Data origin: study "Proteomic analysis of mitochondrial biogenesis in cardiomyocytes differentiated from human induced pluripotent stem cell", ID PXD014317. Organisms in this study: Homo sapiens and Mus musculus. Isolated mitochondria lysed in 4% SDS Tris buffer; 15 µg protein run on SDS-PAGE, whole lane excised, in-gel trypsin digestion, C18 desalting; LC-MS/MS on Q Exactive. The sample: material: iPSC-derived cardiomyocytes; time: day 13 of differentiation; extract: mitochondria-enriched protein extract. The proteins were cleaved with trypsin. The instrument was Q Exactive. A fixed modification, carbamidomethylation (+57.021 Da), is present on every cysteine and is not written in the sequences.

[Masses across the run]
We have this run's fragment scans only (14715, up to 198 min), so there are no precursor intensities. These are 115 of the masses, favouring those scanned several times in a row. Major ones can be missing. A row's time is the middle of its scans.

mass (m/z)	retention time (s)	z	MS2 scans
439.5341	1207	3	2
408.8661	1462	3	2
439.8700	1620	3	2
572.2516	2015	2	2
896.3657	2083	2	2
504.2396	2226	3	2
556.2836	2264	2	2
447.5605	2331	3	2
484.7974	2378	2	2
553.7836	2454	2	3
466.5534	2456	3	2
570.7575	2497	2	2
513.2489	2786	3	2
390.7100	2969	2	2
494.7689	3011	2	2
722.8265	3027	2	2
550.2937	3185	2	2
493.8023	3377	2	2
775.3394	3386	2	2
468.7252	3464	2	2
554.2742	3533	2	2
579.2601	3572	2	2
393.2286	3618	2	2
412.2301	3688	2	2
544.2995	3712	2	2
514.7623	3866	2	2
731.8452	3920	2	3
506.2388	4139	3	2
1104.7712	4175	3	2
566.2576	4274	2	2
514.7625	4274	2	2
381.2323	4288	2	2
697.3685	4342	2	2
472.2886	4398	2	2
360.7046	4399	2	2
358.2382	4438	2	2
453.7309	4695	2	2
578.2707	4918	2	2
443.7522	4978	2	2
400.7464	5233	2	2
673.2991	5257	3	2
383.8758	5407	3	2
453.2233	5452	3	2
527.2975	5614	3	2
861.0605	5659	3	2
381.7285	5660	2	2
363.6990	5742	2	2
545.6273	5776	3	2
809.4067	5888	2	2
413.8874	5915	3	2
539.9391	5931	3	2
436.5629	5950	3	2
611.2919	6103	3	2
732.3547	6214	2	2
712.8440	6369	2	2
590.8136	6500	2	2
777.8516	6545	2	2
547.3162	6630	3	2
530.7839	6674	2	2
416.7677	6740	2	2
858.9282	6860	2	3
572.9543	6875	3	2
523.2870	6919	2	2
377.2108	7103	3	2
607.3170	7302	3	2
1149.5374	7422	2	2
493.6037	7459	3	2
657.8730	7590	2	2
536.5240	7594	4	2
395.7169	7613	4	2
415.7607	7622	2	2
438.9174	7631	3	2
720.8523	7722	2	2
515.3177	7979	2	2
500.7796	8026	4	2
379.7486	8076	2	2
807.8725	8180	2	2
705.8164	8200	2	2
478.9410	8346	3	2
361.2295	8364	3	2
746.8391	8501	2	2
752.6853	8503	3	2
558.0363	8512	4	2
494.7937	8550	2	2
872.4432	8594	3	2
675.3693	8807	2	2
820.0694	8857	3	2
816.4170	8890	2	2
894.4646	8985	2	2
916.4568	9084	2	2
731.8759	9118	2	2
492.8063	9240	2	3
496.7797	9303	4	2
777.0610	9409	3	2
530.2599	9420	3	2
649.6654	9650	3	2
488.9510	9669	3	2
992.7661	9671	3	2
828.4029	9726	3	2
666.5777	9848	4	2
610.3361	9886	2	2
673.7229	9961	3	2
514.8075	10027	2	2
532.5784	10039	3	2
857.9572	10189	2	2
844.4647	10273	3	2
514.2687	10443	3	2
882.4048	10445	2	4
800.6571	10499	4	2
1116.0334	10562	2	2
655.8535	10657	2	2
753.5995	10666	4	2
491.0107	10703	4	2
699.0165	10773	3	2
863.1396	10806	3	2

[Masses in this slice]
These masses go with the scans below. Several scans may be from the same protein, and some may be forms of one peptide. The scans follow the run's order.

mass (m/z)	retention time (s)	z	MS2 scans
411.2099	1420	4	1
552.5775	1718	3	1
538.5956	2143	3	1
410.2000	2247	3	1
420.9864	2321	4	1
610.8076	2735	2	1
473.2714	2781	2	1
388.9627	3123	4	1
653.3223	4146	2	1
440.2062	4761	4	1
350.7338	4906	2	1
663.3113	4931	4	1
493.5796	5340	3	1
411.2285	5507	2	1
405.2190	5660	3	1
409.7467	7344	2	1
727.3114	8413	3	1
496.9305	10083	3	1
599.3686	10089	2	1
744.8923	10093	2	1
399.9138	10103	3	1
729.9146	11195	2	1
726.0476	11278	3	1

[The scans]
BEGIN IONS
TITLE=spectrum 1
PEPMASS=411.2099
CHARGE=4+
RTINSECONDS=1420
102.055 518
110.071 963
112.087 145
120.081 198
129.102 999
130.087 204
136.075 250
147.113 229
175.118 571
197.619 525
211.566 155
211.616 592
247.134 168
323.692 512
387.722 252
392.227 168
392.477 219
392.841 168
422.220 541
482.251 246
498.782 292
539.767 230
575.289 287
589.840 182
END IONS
Best candidate: RQHAADTSEARPFR
Chance of being right: 0.90
Other contenders: nothing close
Protein: SPATS2-like protein (SPATS2L, Q9NUQ6)
Assigned peaks:
102.055 immonium E
110.071 immonium H
112.087 immonium R-17
120.081 immonium F
175.118 y1
211.616 b3^2
247.134 b4^2
323.692 y5^2
422.220 b3
482.251 y8^2
539.767 y9^2
575.289 y10^2

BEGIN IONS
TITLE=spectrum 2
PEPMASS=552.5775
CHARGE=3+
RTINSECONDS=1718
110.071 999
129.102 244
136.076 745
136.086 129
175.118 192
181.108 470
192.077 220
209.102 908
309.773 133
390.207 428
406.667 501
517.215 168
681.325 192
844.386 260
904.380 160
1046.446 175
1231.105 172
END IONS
Best candidate: AHYTHSDYQYSQR
Chance of being right: 0.99
Other contenders: nothing close
Protein: Plakophilin-2 (PKP2, Q99959)
Assigned peaks:
110.071 immonium H
136.076 immonium Y
175.118 y1
181.108 a2
209.102 b2
390.207 y3
406.667 b7^2
681.325 y5
844.386 y6
1046.446 y8

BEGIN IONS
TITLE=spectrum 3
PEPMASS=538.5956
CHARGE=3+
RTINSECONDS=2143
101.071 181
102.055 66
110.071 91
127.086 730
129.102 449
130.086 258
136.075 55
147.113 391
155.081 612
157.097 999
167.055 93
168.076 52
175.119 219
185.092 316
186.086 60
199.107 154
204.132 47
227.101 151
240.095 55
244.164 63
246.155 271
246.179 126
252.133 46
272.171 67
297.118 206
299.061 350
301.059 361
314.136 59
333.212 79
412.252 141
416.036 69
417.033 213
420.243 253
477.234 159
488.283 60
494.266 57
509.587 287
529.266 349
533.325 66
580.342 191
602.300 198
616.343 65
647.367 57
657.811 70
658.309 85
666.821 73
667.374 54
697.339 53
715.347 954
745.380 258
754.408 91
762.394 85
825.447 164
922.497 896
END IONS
Best candidate: SPPESENKEQLEAR
Chance of being right: 0.99
Other contenders: nothing close
Protein: Squalene monooxygenase (SQLE, Q14534)
Assigned peaks:
101.071 immonium Q
102.055 immonium E
157.097 a2
175.119 y1
185.092 b2
246.155 y2
314.136 PES internal
477.234 y12^3
488.283 y4
494.266 y8^2
509.587 y13^3
602.300 y10^2
616.343 y5
657.811 y11-18^2
658.309 y11-17^2
666.821 y11^2
715.347 y12^2
745.380 y6

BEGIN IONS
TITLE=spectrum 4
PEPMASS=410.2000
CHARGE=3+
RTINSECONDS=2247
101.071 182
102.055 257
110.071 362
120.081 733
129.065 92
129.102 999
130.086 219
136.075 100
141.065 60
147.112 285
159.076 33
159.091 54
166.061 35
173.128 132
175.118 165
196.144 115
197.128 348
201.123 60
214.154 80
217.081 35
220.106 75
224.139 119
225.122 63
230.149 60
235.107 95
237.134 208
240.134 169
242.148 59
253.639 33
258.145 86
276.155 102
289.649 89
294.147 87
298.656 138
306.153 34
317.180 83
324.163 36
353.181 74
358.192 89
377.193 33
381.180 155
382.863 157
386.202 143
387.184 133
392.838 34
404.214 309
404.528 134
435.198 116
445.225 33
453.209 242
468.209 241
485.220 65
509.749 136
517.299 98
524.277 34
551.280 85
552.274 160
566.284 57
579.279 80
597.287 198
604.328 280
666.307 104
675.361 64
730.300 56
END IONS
Best candidate: QLEKDFSSM(ox)K
Chance of being right: 0.99
Other contenders: nothing close
Protein: Large ribosomal subunit protein uL3 (RPL3, P39023)
Assigned peaks:
101.071 a1
102.055 immonium E
120.081 immonium F
129.102 y1-18
130.086 y1-17
147.112 y1
214.154 a2
224.139 b2-18
225.122 b2-17
230.149 y2-64
242.148 b2
294.147 y2
298.656 b5-18^2
317.180 y3-64
353.181 b3-18
381.180 y3
404.528 p-17^3
468.209 y4
485.220 y8-18^2
551.280 y5-64
597.287 b5-17
666.307 y6-64
730.300 y6
Probable second peptide in the scan: VHSEVASLQEK (3+, m/z 409.55): b2 237.134, y2 276.155, b3 324.163, y3 404.214, b4 453.209, b5 552.274, y5 604.328, y6 675.361

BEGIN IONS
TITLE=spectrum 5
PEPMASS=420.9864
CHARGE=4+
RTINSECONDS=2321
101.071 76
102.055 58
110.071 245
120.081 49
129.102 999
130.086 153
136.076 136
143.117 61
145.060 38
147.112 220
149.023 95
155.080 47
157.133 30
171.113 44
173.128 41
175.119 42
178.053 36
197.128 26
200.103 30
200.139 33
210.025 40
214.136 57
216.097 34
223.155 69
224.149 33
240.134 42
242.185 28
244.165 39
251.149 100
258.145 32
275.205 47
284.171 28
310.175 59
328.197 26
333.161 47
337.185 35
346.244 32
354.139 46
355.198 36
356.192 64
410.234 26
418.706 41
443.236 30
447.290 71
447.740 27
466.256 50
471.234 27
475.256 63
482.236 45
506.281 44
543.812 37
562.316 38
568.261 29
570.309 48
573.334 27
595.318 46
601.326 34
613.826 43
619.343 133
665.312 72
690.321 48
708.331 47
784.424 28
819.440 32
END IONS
Best candidate: IKSEHPGLSIGDTAKK
Chance of being right: 0.99
Other contenders: nothing close
Protein: High mobility group protein B2 (HMGB2, P26583)
Assigned peaks:
102.055 immonium E
110.071 immonium H
129.102 y1-18
130.086 y1-17
147.112 y1
224.149 y4^2
240.134 GLS-18 internal
242.185 b2
258.145 GLS internal
275.205 y2
310.175 y6^2
346.244 y3
354.139 SEH internal
355.198 PGLS internal
410.234 y8^2
447.290 y4
466.256 b9-18^2
475.256 b9^2
482.236 KSEH internal
543.812 y11^2
562.316 y5
595.318 b5
601.326 y6-18
619.343 y6
784.424 y15^2

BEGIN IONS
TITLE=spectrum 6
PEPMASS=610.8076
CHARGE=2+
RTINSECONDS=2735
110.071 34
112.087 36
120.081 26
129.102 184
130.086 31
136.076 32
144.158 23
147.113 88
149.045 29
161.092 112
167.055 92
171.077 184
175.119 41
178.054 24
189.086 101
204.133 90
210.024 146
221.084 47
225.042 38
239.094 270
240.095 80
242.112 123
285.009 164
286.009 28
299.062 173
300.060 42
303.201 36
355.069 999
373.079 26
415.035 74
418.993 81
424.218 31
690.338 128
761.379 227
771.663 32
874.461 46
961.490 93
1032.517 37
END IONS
Best candidate: TSASLASGNEVGK
Chance of being right: 0.99
Other contenders: nothing close
Protein: Protogenin (PRTG, Q2VWP7)
Assigned peaks:
129.102 y1-18
130.086 y1-17
147.113 y1
161.092 a2
171.077 b2-18
189.086 b2
204.133 y2
242.112 b3-18
303.201 y3
690.338 y7
761.379 y8
874.461 y9
961.490 y10

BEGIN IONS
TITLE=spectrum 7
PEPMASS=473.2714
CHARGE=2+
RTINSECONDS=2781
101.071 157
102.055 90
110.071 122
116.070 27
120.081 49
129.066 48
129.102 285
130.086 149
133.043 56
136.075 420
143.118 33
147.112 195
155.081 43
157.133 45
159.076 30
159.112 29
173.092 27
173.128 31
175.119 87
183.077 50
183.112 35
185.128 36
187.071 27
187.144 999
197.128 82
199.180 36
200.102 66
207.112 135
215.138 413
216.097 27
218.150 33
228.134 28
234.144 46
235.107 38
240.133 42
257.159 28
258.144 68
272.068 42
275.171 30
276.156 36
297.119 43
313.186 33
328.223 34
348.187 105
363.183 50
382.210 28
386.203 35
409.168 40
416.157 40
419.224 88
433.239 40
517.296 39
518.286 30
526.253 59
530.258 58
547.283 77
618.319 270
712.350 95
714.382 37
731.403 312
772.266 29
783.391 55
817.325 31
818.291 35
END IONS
Best candidate: TLLAQANSK
Chance of being right: 0.99
Other contenders: nothing close
Protein: Laminin subunit beta-1 (LAMB1, P07942)
Assigned peaks:
101.071 immonium Q
129.102 y1-18
130.086 y1-17
147.112 y1
157.133 LA-28 internal
185.128 LA internal
187.144 a2
197.128 b2-18
200.102 AQ internal
215.138 b2
234.144 y2
313.186 LAQ internal
328.223 b3
348.187 y3
419.224 y4
530.258 y5-17
547.283 y5
618.319 y6
714.382 y7-17
731.403 y7

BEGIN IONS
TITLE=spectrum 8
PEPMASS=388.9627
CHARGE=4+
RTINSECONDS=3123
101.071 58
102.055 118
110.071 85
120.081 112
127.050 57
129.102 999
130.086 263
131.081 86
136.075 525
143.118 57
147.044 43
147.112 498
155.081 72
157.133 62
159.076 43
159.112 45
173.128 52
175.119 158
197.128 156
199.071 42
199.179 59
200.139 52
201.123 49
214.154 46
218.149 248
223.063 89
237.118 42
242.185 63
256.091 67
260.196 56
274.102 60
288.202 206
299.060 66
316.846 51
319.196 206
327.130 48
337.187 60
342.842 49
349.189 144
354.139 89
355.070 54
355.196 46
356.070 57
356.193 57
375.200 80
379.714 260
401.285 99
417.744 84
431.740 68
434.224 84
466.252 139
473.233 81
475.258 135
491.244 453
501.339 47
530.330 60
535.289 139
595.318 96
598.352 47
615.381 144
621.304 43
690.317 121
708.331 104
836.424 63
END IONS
Relative to scan 5, this peptide measures about 128.09 Da lighter. Shared peaks include that scan's b2, b5, b9^2 and y1. Shifted by that mass: scan 5's y3 to 218.149 (y2 here), y4 to 319.196 (y3 here), y5 to 434.224 (y4 here), y6 to 491.244 (y5 here).
Best candidate: IKSEHPGLSIGDTAK
Chance of being right: 0.99
Other contenders: nothing close
Protein: High mobility group protein B2 (HMGB2, P26583)
Assigned peaks:
102.055 immonium E
110.071 immonium H
129.102 y1-18
130.086 y1-17
147.112 y1
200.139 y2-18
201.123 y2-17
218.149 y2
237.118 y5-18^2
242.185 b2
256.091 GDT-18 internal
274.102 GDT internal
319.196 y3
354.139 SEH internal
355.196 PGLS internal
375.200 b7^2
431.740 b8^2
434.224 y4
466.252 b9-18^2
473.233 y5-18
475.258 b9^2
491.244 y5
595.318 b5

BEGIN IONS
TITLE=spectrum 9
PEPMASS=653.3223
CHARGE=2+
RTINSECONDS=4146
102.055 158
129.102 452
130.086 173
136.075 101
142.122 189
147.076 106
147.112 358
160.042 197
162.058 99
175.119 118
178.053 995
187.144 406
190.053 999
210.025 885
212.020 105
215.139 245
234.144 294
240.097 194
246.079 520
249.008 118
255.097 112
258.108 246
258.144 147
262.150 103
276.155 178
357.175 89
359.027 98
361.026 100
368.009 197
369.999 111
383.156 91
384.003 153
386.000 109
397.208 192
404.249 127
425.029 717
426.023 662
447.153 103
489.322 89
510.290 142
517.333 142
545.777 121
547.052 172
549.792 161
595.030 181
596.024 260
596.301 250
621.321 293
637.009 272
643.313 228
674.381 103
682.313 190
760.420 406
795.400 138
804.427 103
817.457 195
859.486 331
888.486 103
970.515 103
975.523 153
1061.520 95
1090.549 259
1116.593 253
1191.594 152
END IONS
Best candidate: (ac)-M(ox)EQVNELKEK
Chance of being right: 0.99
Other contenders: nothing close
Protein: Stress-induced-phosphoprotein 1 (STIP1, P31948)
Assigned peaks:
102.055 immonium E
129.102 y1-18
130.086 y1-17
147.112 y1
162.058 a1
190.053 b1
255.097 b2-64
258.144 y2-18
276.155 y2
357.175 EQV internal
383.156 b3-64
404.249 y3
447.153 b3
517.333 y4
549.792 y9-18^2
621.321 p-64^2
760.420 y6
859.486 y7
970.515 y8-17
1116.593 y9

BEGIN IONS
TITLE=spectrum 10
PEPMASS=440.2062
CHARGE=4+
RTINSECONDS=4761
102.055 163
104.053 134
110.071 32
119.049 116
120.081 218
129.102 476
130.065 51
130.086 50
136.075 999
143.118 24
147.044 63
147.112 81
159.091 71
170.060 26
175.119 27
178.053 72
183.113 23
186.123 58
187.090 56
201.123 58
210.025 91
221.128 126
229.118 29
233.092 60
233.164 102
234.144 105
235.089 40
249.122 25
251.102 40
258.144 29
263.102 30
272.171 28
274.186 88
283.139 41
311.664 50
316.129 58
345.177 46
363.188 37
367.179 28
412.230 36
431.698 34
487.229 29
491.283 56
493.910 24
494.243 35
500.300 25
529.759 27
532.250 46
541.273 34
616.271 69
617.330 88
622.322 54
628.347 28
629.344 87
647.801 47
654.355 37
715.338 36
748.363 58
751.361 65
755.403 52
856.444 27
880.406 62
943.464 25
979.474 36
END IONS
Best candidate: YDGKWEVEEMKESK
Chance of being right: 0.99
Other contenders: nothing close
Protein: Calnexin (CANX, P27824)
Assigned peaks:
102.055 immonium E
104.053 immonium M
129.102 y1-18
130.086 y1-17
136.075 immonium Y
147.112 y1
159.091 immonium W
186.123 GK internal
201.123 EV-28 internal
229.118 EV internal
234.144 y2
251.102 a2
258.144 KE internal
311.664 y5^2
316.129 WE internal
345.177 y3-18
363.188 y3
367.179 y6-18^2
431.698 y7-18^2
487.229 DGKW internal
491.283 y4
493.910 y12^3
494.243 y12^3+i
532.250 y13^3
622.322 y5
647.801 y10^2
751.361 y6
880.406 y7
979.474 y8

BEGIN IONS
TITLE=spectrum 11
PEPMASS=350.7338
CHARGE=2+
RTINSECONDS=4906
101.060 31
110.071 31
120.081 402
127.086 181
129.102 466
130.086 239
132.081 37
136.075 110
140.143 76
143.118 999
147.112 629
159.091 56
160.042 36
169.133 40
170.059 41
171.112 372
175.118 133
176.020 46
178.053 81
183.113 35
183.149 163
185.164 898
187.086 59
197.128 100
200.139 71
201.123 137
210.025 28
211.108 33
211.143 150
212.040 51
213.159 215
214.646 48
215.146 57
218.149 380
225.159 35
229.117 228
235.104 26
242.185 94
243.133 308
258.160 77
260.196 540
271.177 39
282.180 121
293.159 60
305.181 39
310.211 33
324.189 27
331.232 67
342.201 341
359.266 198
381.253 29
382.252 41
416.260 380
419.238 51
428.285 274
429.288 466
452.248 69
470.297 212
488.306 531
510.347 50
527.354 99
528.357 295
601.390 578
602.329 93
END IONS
Best candidate: unassigned

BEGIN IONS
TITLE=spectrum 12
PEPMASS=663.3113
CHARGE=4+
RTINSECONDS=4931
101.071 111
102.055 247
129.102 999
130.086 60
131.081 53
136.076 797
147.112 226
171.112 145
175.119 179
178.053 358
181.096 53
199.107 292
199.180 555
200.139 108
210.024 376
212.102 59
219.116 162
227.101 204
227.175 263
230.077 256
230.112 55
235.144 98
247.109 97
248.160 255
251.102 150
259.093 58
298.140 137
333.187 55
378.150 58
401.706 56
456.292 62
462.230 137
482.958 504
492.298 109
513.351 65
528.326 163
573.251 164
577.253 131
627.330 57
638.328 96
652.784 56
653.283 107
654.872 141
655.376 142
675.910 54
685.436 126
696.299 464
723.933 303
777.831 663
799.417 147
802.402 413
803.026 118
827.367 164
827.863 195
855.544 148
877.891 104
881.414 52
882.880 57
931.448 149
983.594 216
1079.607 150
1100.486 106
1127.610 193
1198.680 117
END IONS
Best candidate: LLKEGEEPTVYSDEEEPKDESAR
Chance of being right: 0.99
Other contenders: nothing close
Protein: Membrane-associated progesterone receptor component 1 (PGRMC1, O00264)
Assigned peaks:
102.055 immonium E
136.076 immonium Y
175.119 y1
199.180 a2
227.175 b2
333.187 y3
401.706 y7^2
462.230 y4
577.253 y5
652.784 y11^2
696.299 y12^2
777.831 y13^2
799.417 b7
802.402 y7
827.367 y14^2
827.863 y14^2+i
877.891 y15^2
931.448 y8

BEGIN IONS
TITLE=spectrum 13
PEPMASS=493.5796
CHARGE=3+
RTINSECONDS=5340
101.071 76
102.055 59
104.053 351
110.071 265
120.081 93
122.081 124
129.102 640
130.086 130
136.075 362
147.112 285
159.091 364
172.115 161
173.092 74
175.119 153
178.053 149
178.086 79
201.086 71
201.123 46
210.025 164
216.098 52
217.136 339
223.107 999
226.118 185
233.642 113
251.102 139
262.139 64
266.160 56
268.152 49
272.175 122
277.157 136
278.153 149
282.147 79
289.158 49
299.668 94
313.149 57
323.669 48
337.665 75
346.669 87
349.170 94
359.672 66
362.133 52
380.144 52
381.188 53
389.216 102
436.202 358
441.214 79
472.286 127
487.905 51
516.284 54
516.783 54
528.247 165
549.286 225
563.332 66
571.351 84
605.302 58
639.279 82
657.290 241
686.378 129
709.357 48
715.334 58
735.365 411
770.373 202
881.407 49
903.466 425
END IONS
Best candidate: GAPGAVGAPGPAGATGDR
Chance of being right: 0.50
Other contenders: nothing close
Protein: Collagen alpha-2(I) chain (COL1A2, P08123), if the peptide is right
Assigned peaks:
101.071 a2
175.119 y1
216.098 y4-17^2
226.118 b3
441.214 y10-17^2
487.905 p-17^3
735.365 b10
881.407 y10-17
903.466 b12

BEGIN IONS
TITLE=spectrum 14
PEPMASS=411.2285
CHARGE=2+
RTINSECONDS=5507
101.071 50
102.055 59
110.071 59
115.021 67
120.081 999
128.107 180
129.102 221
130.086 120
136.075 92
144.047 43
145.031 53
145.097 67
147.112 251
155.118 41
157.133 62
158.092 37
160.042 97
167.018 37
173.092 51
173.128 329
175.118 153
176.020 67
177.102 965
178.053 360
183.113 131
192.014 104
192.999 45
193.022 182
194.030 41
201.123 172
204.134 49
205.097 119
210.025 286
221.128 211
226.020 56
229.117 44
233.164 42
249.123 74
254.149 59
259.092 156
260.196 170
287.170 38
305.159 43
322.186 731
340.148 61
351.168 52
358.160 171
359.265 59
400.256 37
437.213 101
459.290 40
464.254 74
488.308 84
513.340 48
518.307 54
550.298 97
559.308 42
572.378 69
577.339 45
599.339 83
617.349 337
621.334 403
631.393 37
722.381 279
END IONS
Best candidate: VTAIDFR
Chance of being right: 0.95
Other contenders: nothing close
Protein: Electrogenic aspartate/glutamate antiporter SLC25A13, mitochondrial (SLC25A13, Q9UJS0)
Assigned peaks:
120.081 immonium F
158.092 y1-17
173.128 a2
175.118 y1
183.113 b2-18
201.123 b2
254.149 b3-18
305.159 y2-17
322.186 y2
437.213 y3
550.298 y4
621.334 y5
722.381 y6

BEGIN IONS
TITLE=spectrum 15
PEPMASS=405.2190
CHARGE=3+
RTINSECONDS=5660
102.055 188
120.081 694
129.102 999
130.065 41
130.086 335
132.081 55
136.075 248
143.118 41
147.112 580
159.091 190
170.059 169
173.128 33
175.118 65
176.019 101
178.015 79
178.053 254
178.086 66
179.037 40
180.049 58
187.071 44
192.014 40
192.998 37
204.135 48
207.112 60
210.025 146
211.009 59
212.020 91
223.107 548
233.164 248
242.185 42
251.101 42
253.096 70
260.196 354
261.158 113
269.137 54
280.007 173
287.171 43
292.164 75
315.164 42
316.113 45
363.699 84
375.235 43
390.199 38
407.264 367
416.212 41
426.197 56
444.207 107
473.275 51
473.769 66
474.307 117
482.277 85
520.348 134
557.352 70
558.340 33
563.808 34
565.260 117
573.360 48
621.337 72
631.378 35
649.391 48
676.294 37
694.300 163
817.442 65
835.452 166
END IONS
Best candidate: LYTNDSIFLK
Chance of being right: 0.90
Other contenders: nothing close
Protein: LysM and putative peptidoglycan-binding domain-containing protein 1 (LYSMD1, Q96S90)
Assigned peaks:
120.081 immonium F
129.102 y1-18
130.086 y1-17
136.075 immonium Y
147.112 y1
204.135 y3^2
242.185 y2-18
260.196 y2
407.264 y3
520.348 y4
676.294 b6-18
694.300 b6

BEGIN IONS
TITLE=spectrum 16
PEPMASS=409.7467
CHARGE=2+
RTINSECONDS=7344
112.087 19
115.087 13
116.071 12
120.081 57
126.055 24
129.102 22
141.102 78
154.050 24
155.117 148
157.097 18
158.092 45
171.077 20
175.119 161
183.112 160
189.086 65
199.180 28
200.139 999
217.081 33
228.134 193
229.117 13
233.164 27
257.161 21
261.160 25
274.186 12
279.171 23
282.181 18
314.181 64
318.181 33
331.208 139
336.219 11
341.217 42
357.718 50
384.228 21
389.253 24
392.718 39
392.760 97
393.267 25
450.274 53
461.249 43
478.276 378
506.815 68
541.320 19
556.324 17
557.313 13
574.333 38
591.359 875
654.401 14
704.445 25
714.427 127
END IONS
Best candidate: VQIFGVR
Chance of being right: 0.95
Other contenders: nothing close
Protein: 1-phosphatidylinositol 4,5-bisphosphate phosphodiesterase delta-4 (PLCD4, Q9BRC7)
Assigned peaks:
112.087 immonium R-17
120.081 immonium F
129.102 GV-28 internal
157.097 GV internal
158.092 y1-17
175.119 y1
200.139 a2
228.134 b2
233.164 IF-28 internal
257.161 y2-17
261.160 IF internal
274.186 y2
314.181 y3-17
318.181 IFG internal
331.208 y3
341.217 b3
461.249 y4-17
478.276 y4
574.333 y5-17
591.359 y5

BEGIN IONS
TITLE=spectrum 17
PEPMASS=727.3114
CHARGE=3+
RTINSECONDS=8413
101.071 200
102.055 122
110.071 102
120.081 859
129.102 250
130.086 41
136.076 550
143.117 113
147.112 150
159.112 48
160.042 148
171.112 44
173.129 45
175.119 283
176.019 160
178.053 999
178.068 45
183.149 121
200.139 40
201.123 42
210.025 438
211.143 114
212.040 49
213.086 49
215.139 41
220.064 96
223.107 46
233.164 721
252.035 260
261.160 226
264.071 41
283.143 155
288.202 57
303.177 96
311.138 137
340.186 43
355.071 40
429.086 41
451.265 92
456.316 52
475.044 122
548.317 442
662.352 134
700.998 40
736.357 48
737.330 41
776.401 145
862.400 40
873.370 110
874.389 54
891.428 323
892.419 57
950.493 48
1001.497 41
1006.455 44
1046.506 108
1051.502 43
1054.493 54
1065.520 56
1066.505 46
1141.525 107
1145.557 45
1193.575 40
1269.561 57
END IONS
Best candidate: FLGSNDEEM(ox)SYDNNPYIR
Chance of being right: 0.99
Other contenders: nothing close
Protein: Collagen alpha-1(V) chain (COL5A1, P20908)
Assigned peaks:
102.055 immonium E
120.081 immonium F
136.076 immonium Y
143.117 LG-28 internal
171.112 LG internal
175.119 y1
233.164 a2
261.160 b2
288.202 y2
451.265 y3
548.317 y4
776.401 y6
891.428 y7
1054.493 y8
1141.525 y9

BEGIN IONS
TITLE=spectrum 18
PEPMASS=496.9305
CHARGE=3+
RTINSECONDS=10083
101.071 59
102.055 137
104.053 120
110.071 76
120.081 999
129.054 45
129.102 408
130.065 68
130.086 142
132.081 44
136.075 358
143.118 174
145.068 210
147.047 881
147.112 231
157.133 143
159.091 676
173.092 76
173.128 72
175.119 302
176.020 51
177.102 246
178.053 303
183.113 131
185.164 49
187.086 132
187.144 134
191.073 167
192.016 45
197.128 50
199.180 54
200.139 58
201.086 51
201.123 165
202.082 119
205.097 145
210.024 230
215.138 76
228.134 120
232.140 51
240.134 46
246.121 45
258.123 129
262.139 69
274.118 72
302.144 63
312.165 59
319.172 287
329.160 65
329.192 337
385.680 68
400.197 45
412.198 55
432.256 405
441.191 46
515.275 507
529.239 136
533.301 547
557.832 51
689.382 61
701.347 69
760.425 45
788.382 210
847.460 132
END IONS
Best candidate: EAAWAISNLTISGR
Chance of being right: 0.99
Other contenders: nothing close
Protein: Importin subunit alpha-3 (KPNA4, O00629) (or a close relative)
Assigned peaks:
102.055 a1
159.091 immonium W
173.092 a2
175.119 y1
201.086 b2
232.140 y2
302.144 y3-17
319.172 y3
329.160 AAW internal
400.197 AAWA internal
432.256 y4
529.239 b5
533.301 y5
760.425 y7
847.460 y8

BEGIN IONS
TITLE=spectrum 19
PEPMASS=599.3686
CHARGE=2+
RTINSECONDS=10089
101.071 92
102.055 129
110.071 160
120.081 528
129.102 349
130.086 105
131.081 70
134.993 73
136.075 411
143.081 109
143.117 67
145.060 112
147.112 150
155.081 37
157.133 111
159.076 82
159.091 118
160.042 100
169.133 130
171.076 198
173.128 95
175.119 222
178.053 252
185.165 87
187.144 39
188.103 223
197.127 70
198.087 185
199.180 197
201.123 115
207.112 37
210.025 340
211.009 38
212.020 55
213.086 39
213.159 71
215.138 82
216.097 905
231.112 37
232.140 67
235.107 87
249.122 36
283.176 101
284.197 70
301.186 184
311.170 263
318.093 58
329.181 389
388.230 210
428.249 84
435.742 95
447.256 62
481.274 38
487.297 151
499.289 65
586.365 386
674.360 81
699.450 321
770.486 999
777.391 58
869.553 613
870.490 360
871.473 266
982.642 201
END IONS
Best candidate: NTLVAIVVGVGR
Chance of being right: 0.99
Other contenders: nothing close
Protein: Peptidyl-prolyl cis-trans isomerase FKBP10 (FKBP10, Q96AY3)
Assigned peaks:
175.119 y1
185.165 LV-28 internal
187.144 TL-28 internal
188.103 a2
197.127 TL-18 internal
198.087 b2-18
213.159 LV internal
215.138 TL internal
216.097 b2
232.140 y2
284.197 LVA internal
301.186 a3
311.170 b3-18
329.181 b3
388.230 y4
428.249 b4
481.274 b5-18
487.297 y5
499.289 b5
586.365 y6
699.450 y7
770.486 y8
869.553 y9
982.642 y10

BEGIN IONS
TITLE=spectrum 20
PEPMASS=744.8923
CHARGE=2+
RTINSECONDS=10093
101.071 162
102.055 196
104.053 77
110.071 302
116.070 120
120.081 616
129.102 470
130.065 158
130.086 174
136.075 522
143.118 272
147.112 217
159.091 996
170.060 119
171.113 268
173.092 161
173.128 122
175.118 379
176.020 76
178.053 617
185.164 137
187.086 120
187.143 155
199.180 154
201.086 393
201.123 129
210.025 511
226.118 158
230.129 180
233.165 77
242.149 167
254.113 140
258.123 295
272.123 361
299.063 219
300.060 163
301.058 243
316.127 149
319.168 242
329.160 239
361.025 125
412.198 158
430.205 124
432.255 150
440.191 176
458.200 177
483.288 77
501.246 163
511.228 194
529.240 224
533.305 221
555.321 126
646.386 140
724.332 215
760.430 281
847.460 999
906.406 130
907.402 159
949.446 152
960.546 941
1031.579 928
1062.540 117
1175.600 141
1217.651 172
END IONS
The same neutral mass as scan 18, in a different charge state and at about the same time. The peaks in common include scan 18's b2, b5, y1, y3, y4, y5, y7 and y8.
Best candidate: EAAWAISNLTISGR
Chance of being right: 0.99
Other contenders: nothing close
Protein: Importin subunit alpha-3 (KPNA4, O00629) (or a close relative)
Assigned peaks:
102.055 a1
159.091 immonium W
173.092 a2
173.128 IS-28 internal
175.118 y1
201.086 b2
201.123 IS internal
230.129 AW-28 internal
254.113 b3-18
258.123 AW internal
272.123 b3
319.168 y3
329.160 AAW internal
430.205 a4
432.255 y4
440.191 b4-18
458.200 b4
501.246 a5
511.228 b5-18
529.240 b5
533.305 y5
646.386 y6
760.430 y7
847.460 y8
960.546 y9
1031.579 y10
1217.651 y11

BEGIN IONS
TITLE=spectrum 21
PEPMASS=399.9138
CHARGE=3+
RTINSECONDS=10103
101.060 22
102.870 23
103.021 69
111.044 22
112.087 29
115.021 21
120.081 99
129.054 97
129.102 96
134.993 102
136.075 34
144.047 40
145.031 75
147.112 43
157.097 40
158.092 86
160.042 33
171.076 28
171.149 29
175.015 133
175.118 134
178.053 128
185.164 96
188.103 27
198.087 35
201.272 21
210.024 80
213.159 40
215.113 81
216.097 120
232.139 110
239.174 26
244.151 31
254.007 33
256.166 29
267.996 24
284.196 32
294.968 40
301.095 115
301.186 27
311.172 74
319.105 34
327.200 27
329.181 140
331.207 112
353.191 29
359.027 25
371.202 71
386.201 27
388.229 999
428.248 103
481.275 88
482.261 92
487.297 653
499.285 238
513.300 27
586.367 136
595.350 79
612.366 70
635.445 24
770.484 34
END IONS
Same neutral mass as scan 19, in a different charge state and at about the same time. The peaks in common include that scan's b4, b5, y1, y2, y4, y5, y6 and y8.
Best candidate: NTLVAIVVGVGR
Chance of being right: 0.99
Other contenders: nothing close
Protein: Peptidyl-prolyl cis-trans isomerase FKBP10 (FKBP10, Q96AY3)
Assigned peaks:
112.087 immonium R-17
129.102 VG-28 internal
157.097 VG internal
158.092 y1-17
175.118 y1
185.164 LV-28 internal
188.103 a2
198.087 b2-18
213.159 LV internal
215.113 y2-17
216.097 b2
232.139 y2
244.151 y5^2
256.166 VVG internal
284.196 LVA internal
301.186 a3
311.172 b3-18
329.181 b3
331.207 y3
371.202 y4-17
388.229 y4
428.248 b4
481.275 b5-18
482.261 b5-17
487.297 y5
499.285 b5
586.367 y6
612.366 b6
770.484 y8

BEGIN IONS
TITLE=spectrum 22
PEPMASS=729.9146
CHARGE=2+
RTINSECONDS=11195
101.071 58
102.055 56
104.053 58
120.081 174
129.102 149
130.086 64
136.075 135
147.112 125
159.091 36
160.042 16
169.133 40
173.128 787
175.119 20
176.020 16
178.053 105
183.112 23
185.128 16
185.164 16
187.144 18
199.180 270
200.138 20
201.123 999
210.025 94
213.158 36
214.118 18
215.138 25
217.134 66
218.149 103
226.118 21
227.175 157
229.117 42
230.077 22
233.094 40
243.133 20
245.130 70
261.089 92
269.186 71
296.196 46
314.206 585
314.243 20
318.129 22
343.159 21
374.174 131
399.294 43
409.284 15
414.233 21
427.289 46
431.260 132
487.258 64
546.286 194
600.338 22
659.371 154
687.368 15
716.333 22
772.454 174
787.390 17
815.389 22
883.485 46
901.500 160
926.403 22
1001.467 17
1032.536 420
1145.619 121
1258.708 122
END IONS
Best candidate: SLLLKNGWESRR
Chance of being right: 0.80
Other contenders: nothing close
Protein: Zinc finger protein 82 (Zfp82, Q6P9Y7, Mus musculus), if the peptide is right
Assigned peaks:
102.055 immonium E
159.091 immonium W
173.128 a2
175.119 y1
183.112 b2-18
199.180 LL-28 internal
201.123 b2
227.175 LL internal
296.196 b3-18
314.206 b3
409.284 b4-18
427.289 b4
716.333 y5-17
1032.536 y8
1145.619 y9
1258.708 y10

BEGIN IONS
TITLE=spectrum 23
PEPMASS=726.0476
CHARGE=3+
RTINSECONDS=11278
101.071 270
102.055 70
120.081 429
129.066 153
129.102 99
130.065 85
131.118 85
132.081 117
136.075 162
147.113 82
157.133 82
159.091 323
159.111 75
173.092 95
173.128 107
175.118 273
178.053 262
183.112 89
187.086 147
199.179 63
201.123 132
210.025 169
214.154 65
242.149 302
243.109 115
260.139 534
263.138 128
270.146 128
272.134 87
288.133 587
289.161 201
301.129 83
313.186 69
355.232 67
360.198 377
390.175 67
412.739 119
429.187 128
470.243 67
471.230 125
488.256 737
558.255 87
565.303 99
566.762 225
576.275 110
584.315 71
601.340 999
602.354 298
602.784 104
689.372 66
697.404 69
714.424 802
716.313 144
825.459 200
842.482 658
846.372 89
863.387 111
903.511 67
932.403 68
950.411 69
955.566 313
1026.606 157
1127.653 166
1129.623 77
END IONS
Best candidate: TWWNQFSVTALQLLQANR
Chance of being right: 0.99
Other contenders: nothing close
Protein: Synaptic vesicle membrane protein VAT-1 homolog (VAT1, Q99536)
Assigned peaks:
101.071 immonium Q
120.081 immonium F
159.091 immonium W
173.092 TA internal
173.128 VT-28 internal
175.118 y1
183.112 VT-18 internal
201.123 VT internal
214.154 LQ-28 internal
242.149 LQ internal
243.109 NQ internal
260.139 a2
272.134 y2-17
288.133 b2
289.161 y2
301.129 WN internal
313.186 ALQ internal
355.232 LQL internal
360.198 y3
390.175 NQF internal
429.187 WNQ internal
470.243 y4-18
471.230 y4-17
488.256 y4
584.315 y5-17
601.340 y5
697.404 y6-17
714.424 y6
716.313 b5
825.459 y7-17
842.482 y7
863.387 b6
932.403 b7-18
950.411 b7
955.566 y8
1026.606 y9
1127.653 y10

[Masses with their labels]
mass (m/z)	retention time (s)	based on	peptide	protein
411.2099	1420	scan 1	RQHAADTSEARPFR	SPATS2L
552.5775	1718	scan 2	AHYTHSDYQYSQR	PKP2
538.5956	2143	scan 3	SPPESENKEQLEAR	SQLE
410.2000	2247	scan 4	QLEKDFSSM(ox)K	RPL3
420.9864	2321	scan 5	IKSEHPGLSIGDTAKK	HMGB2
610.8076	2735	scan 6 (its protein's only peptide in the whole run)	TSASLASGNEVGK	PRTG (rests on one peptide)
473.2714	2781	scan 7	TLLAQANSK	LAMB1
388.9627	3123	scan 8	IKSEHPGLSIGDTAK	HMGB2
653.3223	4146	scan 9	(ac)-M(ox)EQVNELKEK	STIP1
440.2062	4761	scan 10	YDGKWEVEEMKESK	CANX
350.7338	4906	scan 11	unassigned	-
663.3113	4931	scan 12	LLKEGEEPTVYSDEEEPKDESAR	PGRMC1
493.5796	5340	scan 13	GAPGAVGAPGPAGATGDR (only a guess)	COL1A2, if the peptide is right
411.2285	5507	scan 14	VTAIDFR	SLC25A13
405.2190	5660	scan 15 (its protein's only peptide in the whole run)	LYTNDSIFLK	LYSMD1 (rests on one peptide)
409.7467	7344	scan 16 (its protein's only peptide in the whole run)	VQIFGVR	PLCD4 (rests on one peptide)
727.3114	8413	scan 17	FLGSNDEEM(ox)SYDNNPYIR	COL5A1
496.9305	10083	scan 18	EAAWAISNLTISGR	KPNA4 (or a close relative)
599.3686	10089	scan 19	NTLVAIVVGVGR	FKBP10
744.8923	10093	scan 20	EAAWAISNLTISGR	KPNA4 (or a close relative)
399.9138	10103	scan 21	NTLVAIVVGVGR	FKBP10
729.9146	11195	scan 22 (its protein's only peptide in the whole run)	SLLLKNGWESRR (uncertain)	Zfp82, if the peptide is right (rests on one peptide)
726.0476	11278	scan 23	TWWNQFSVTALQLLQANR	VAT1

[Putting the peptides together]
- Scans 5 and 8: 2 peptides of High mobility group protein B2 (HMGB2, P26583). These scans cover residues 113-128 of its 209 residues.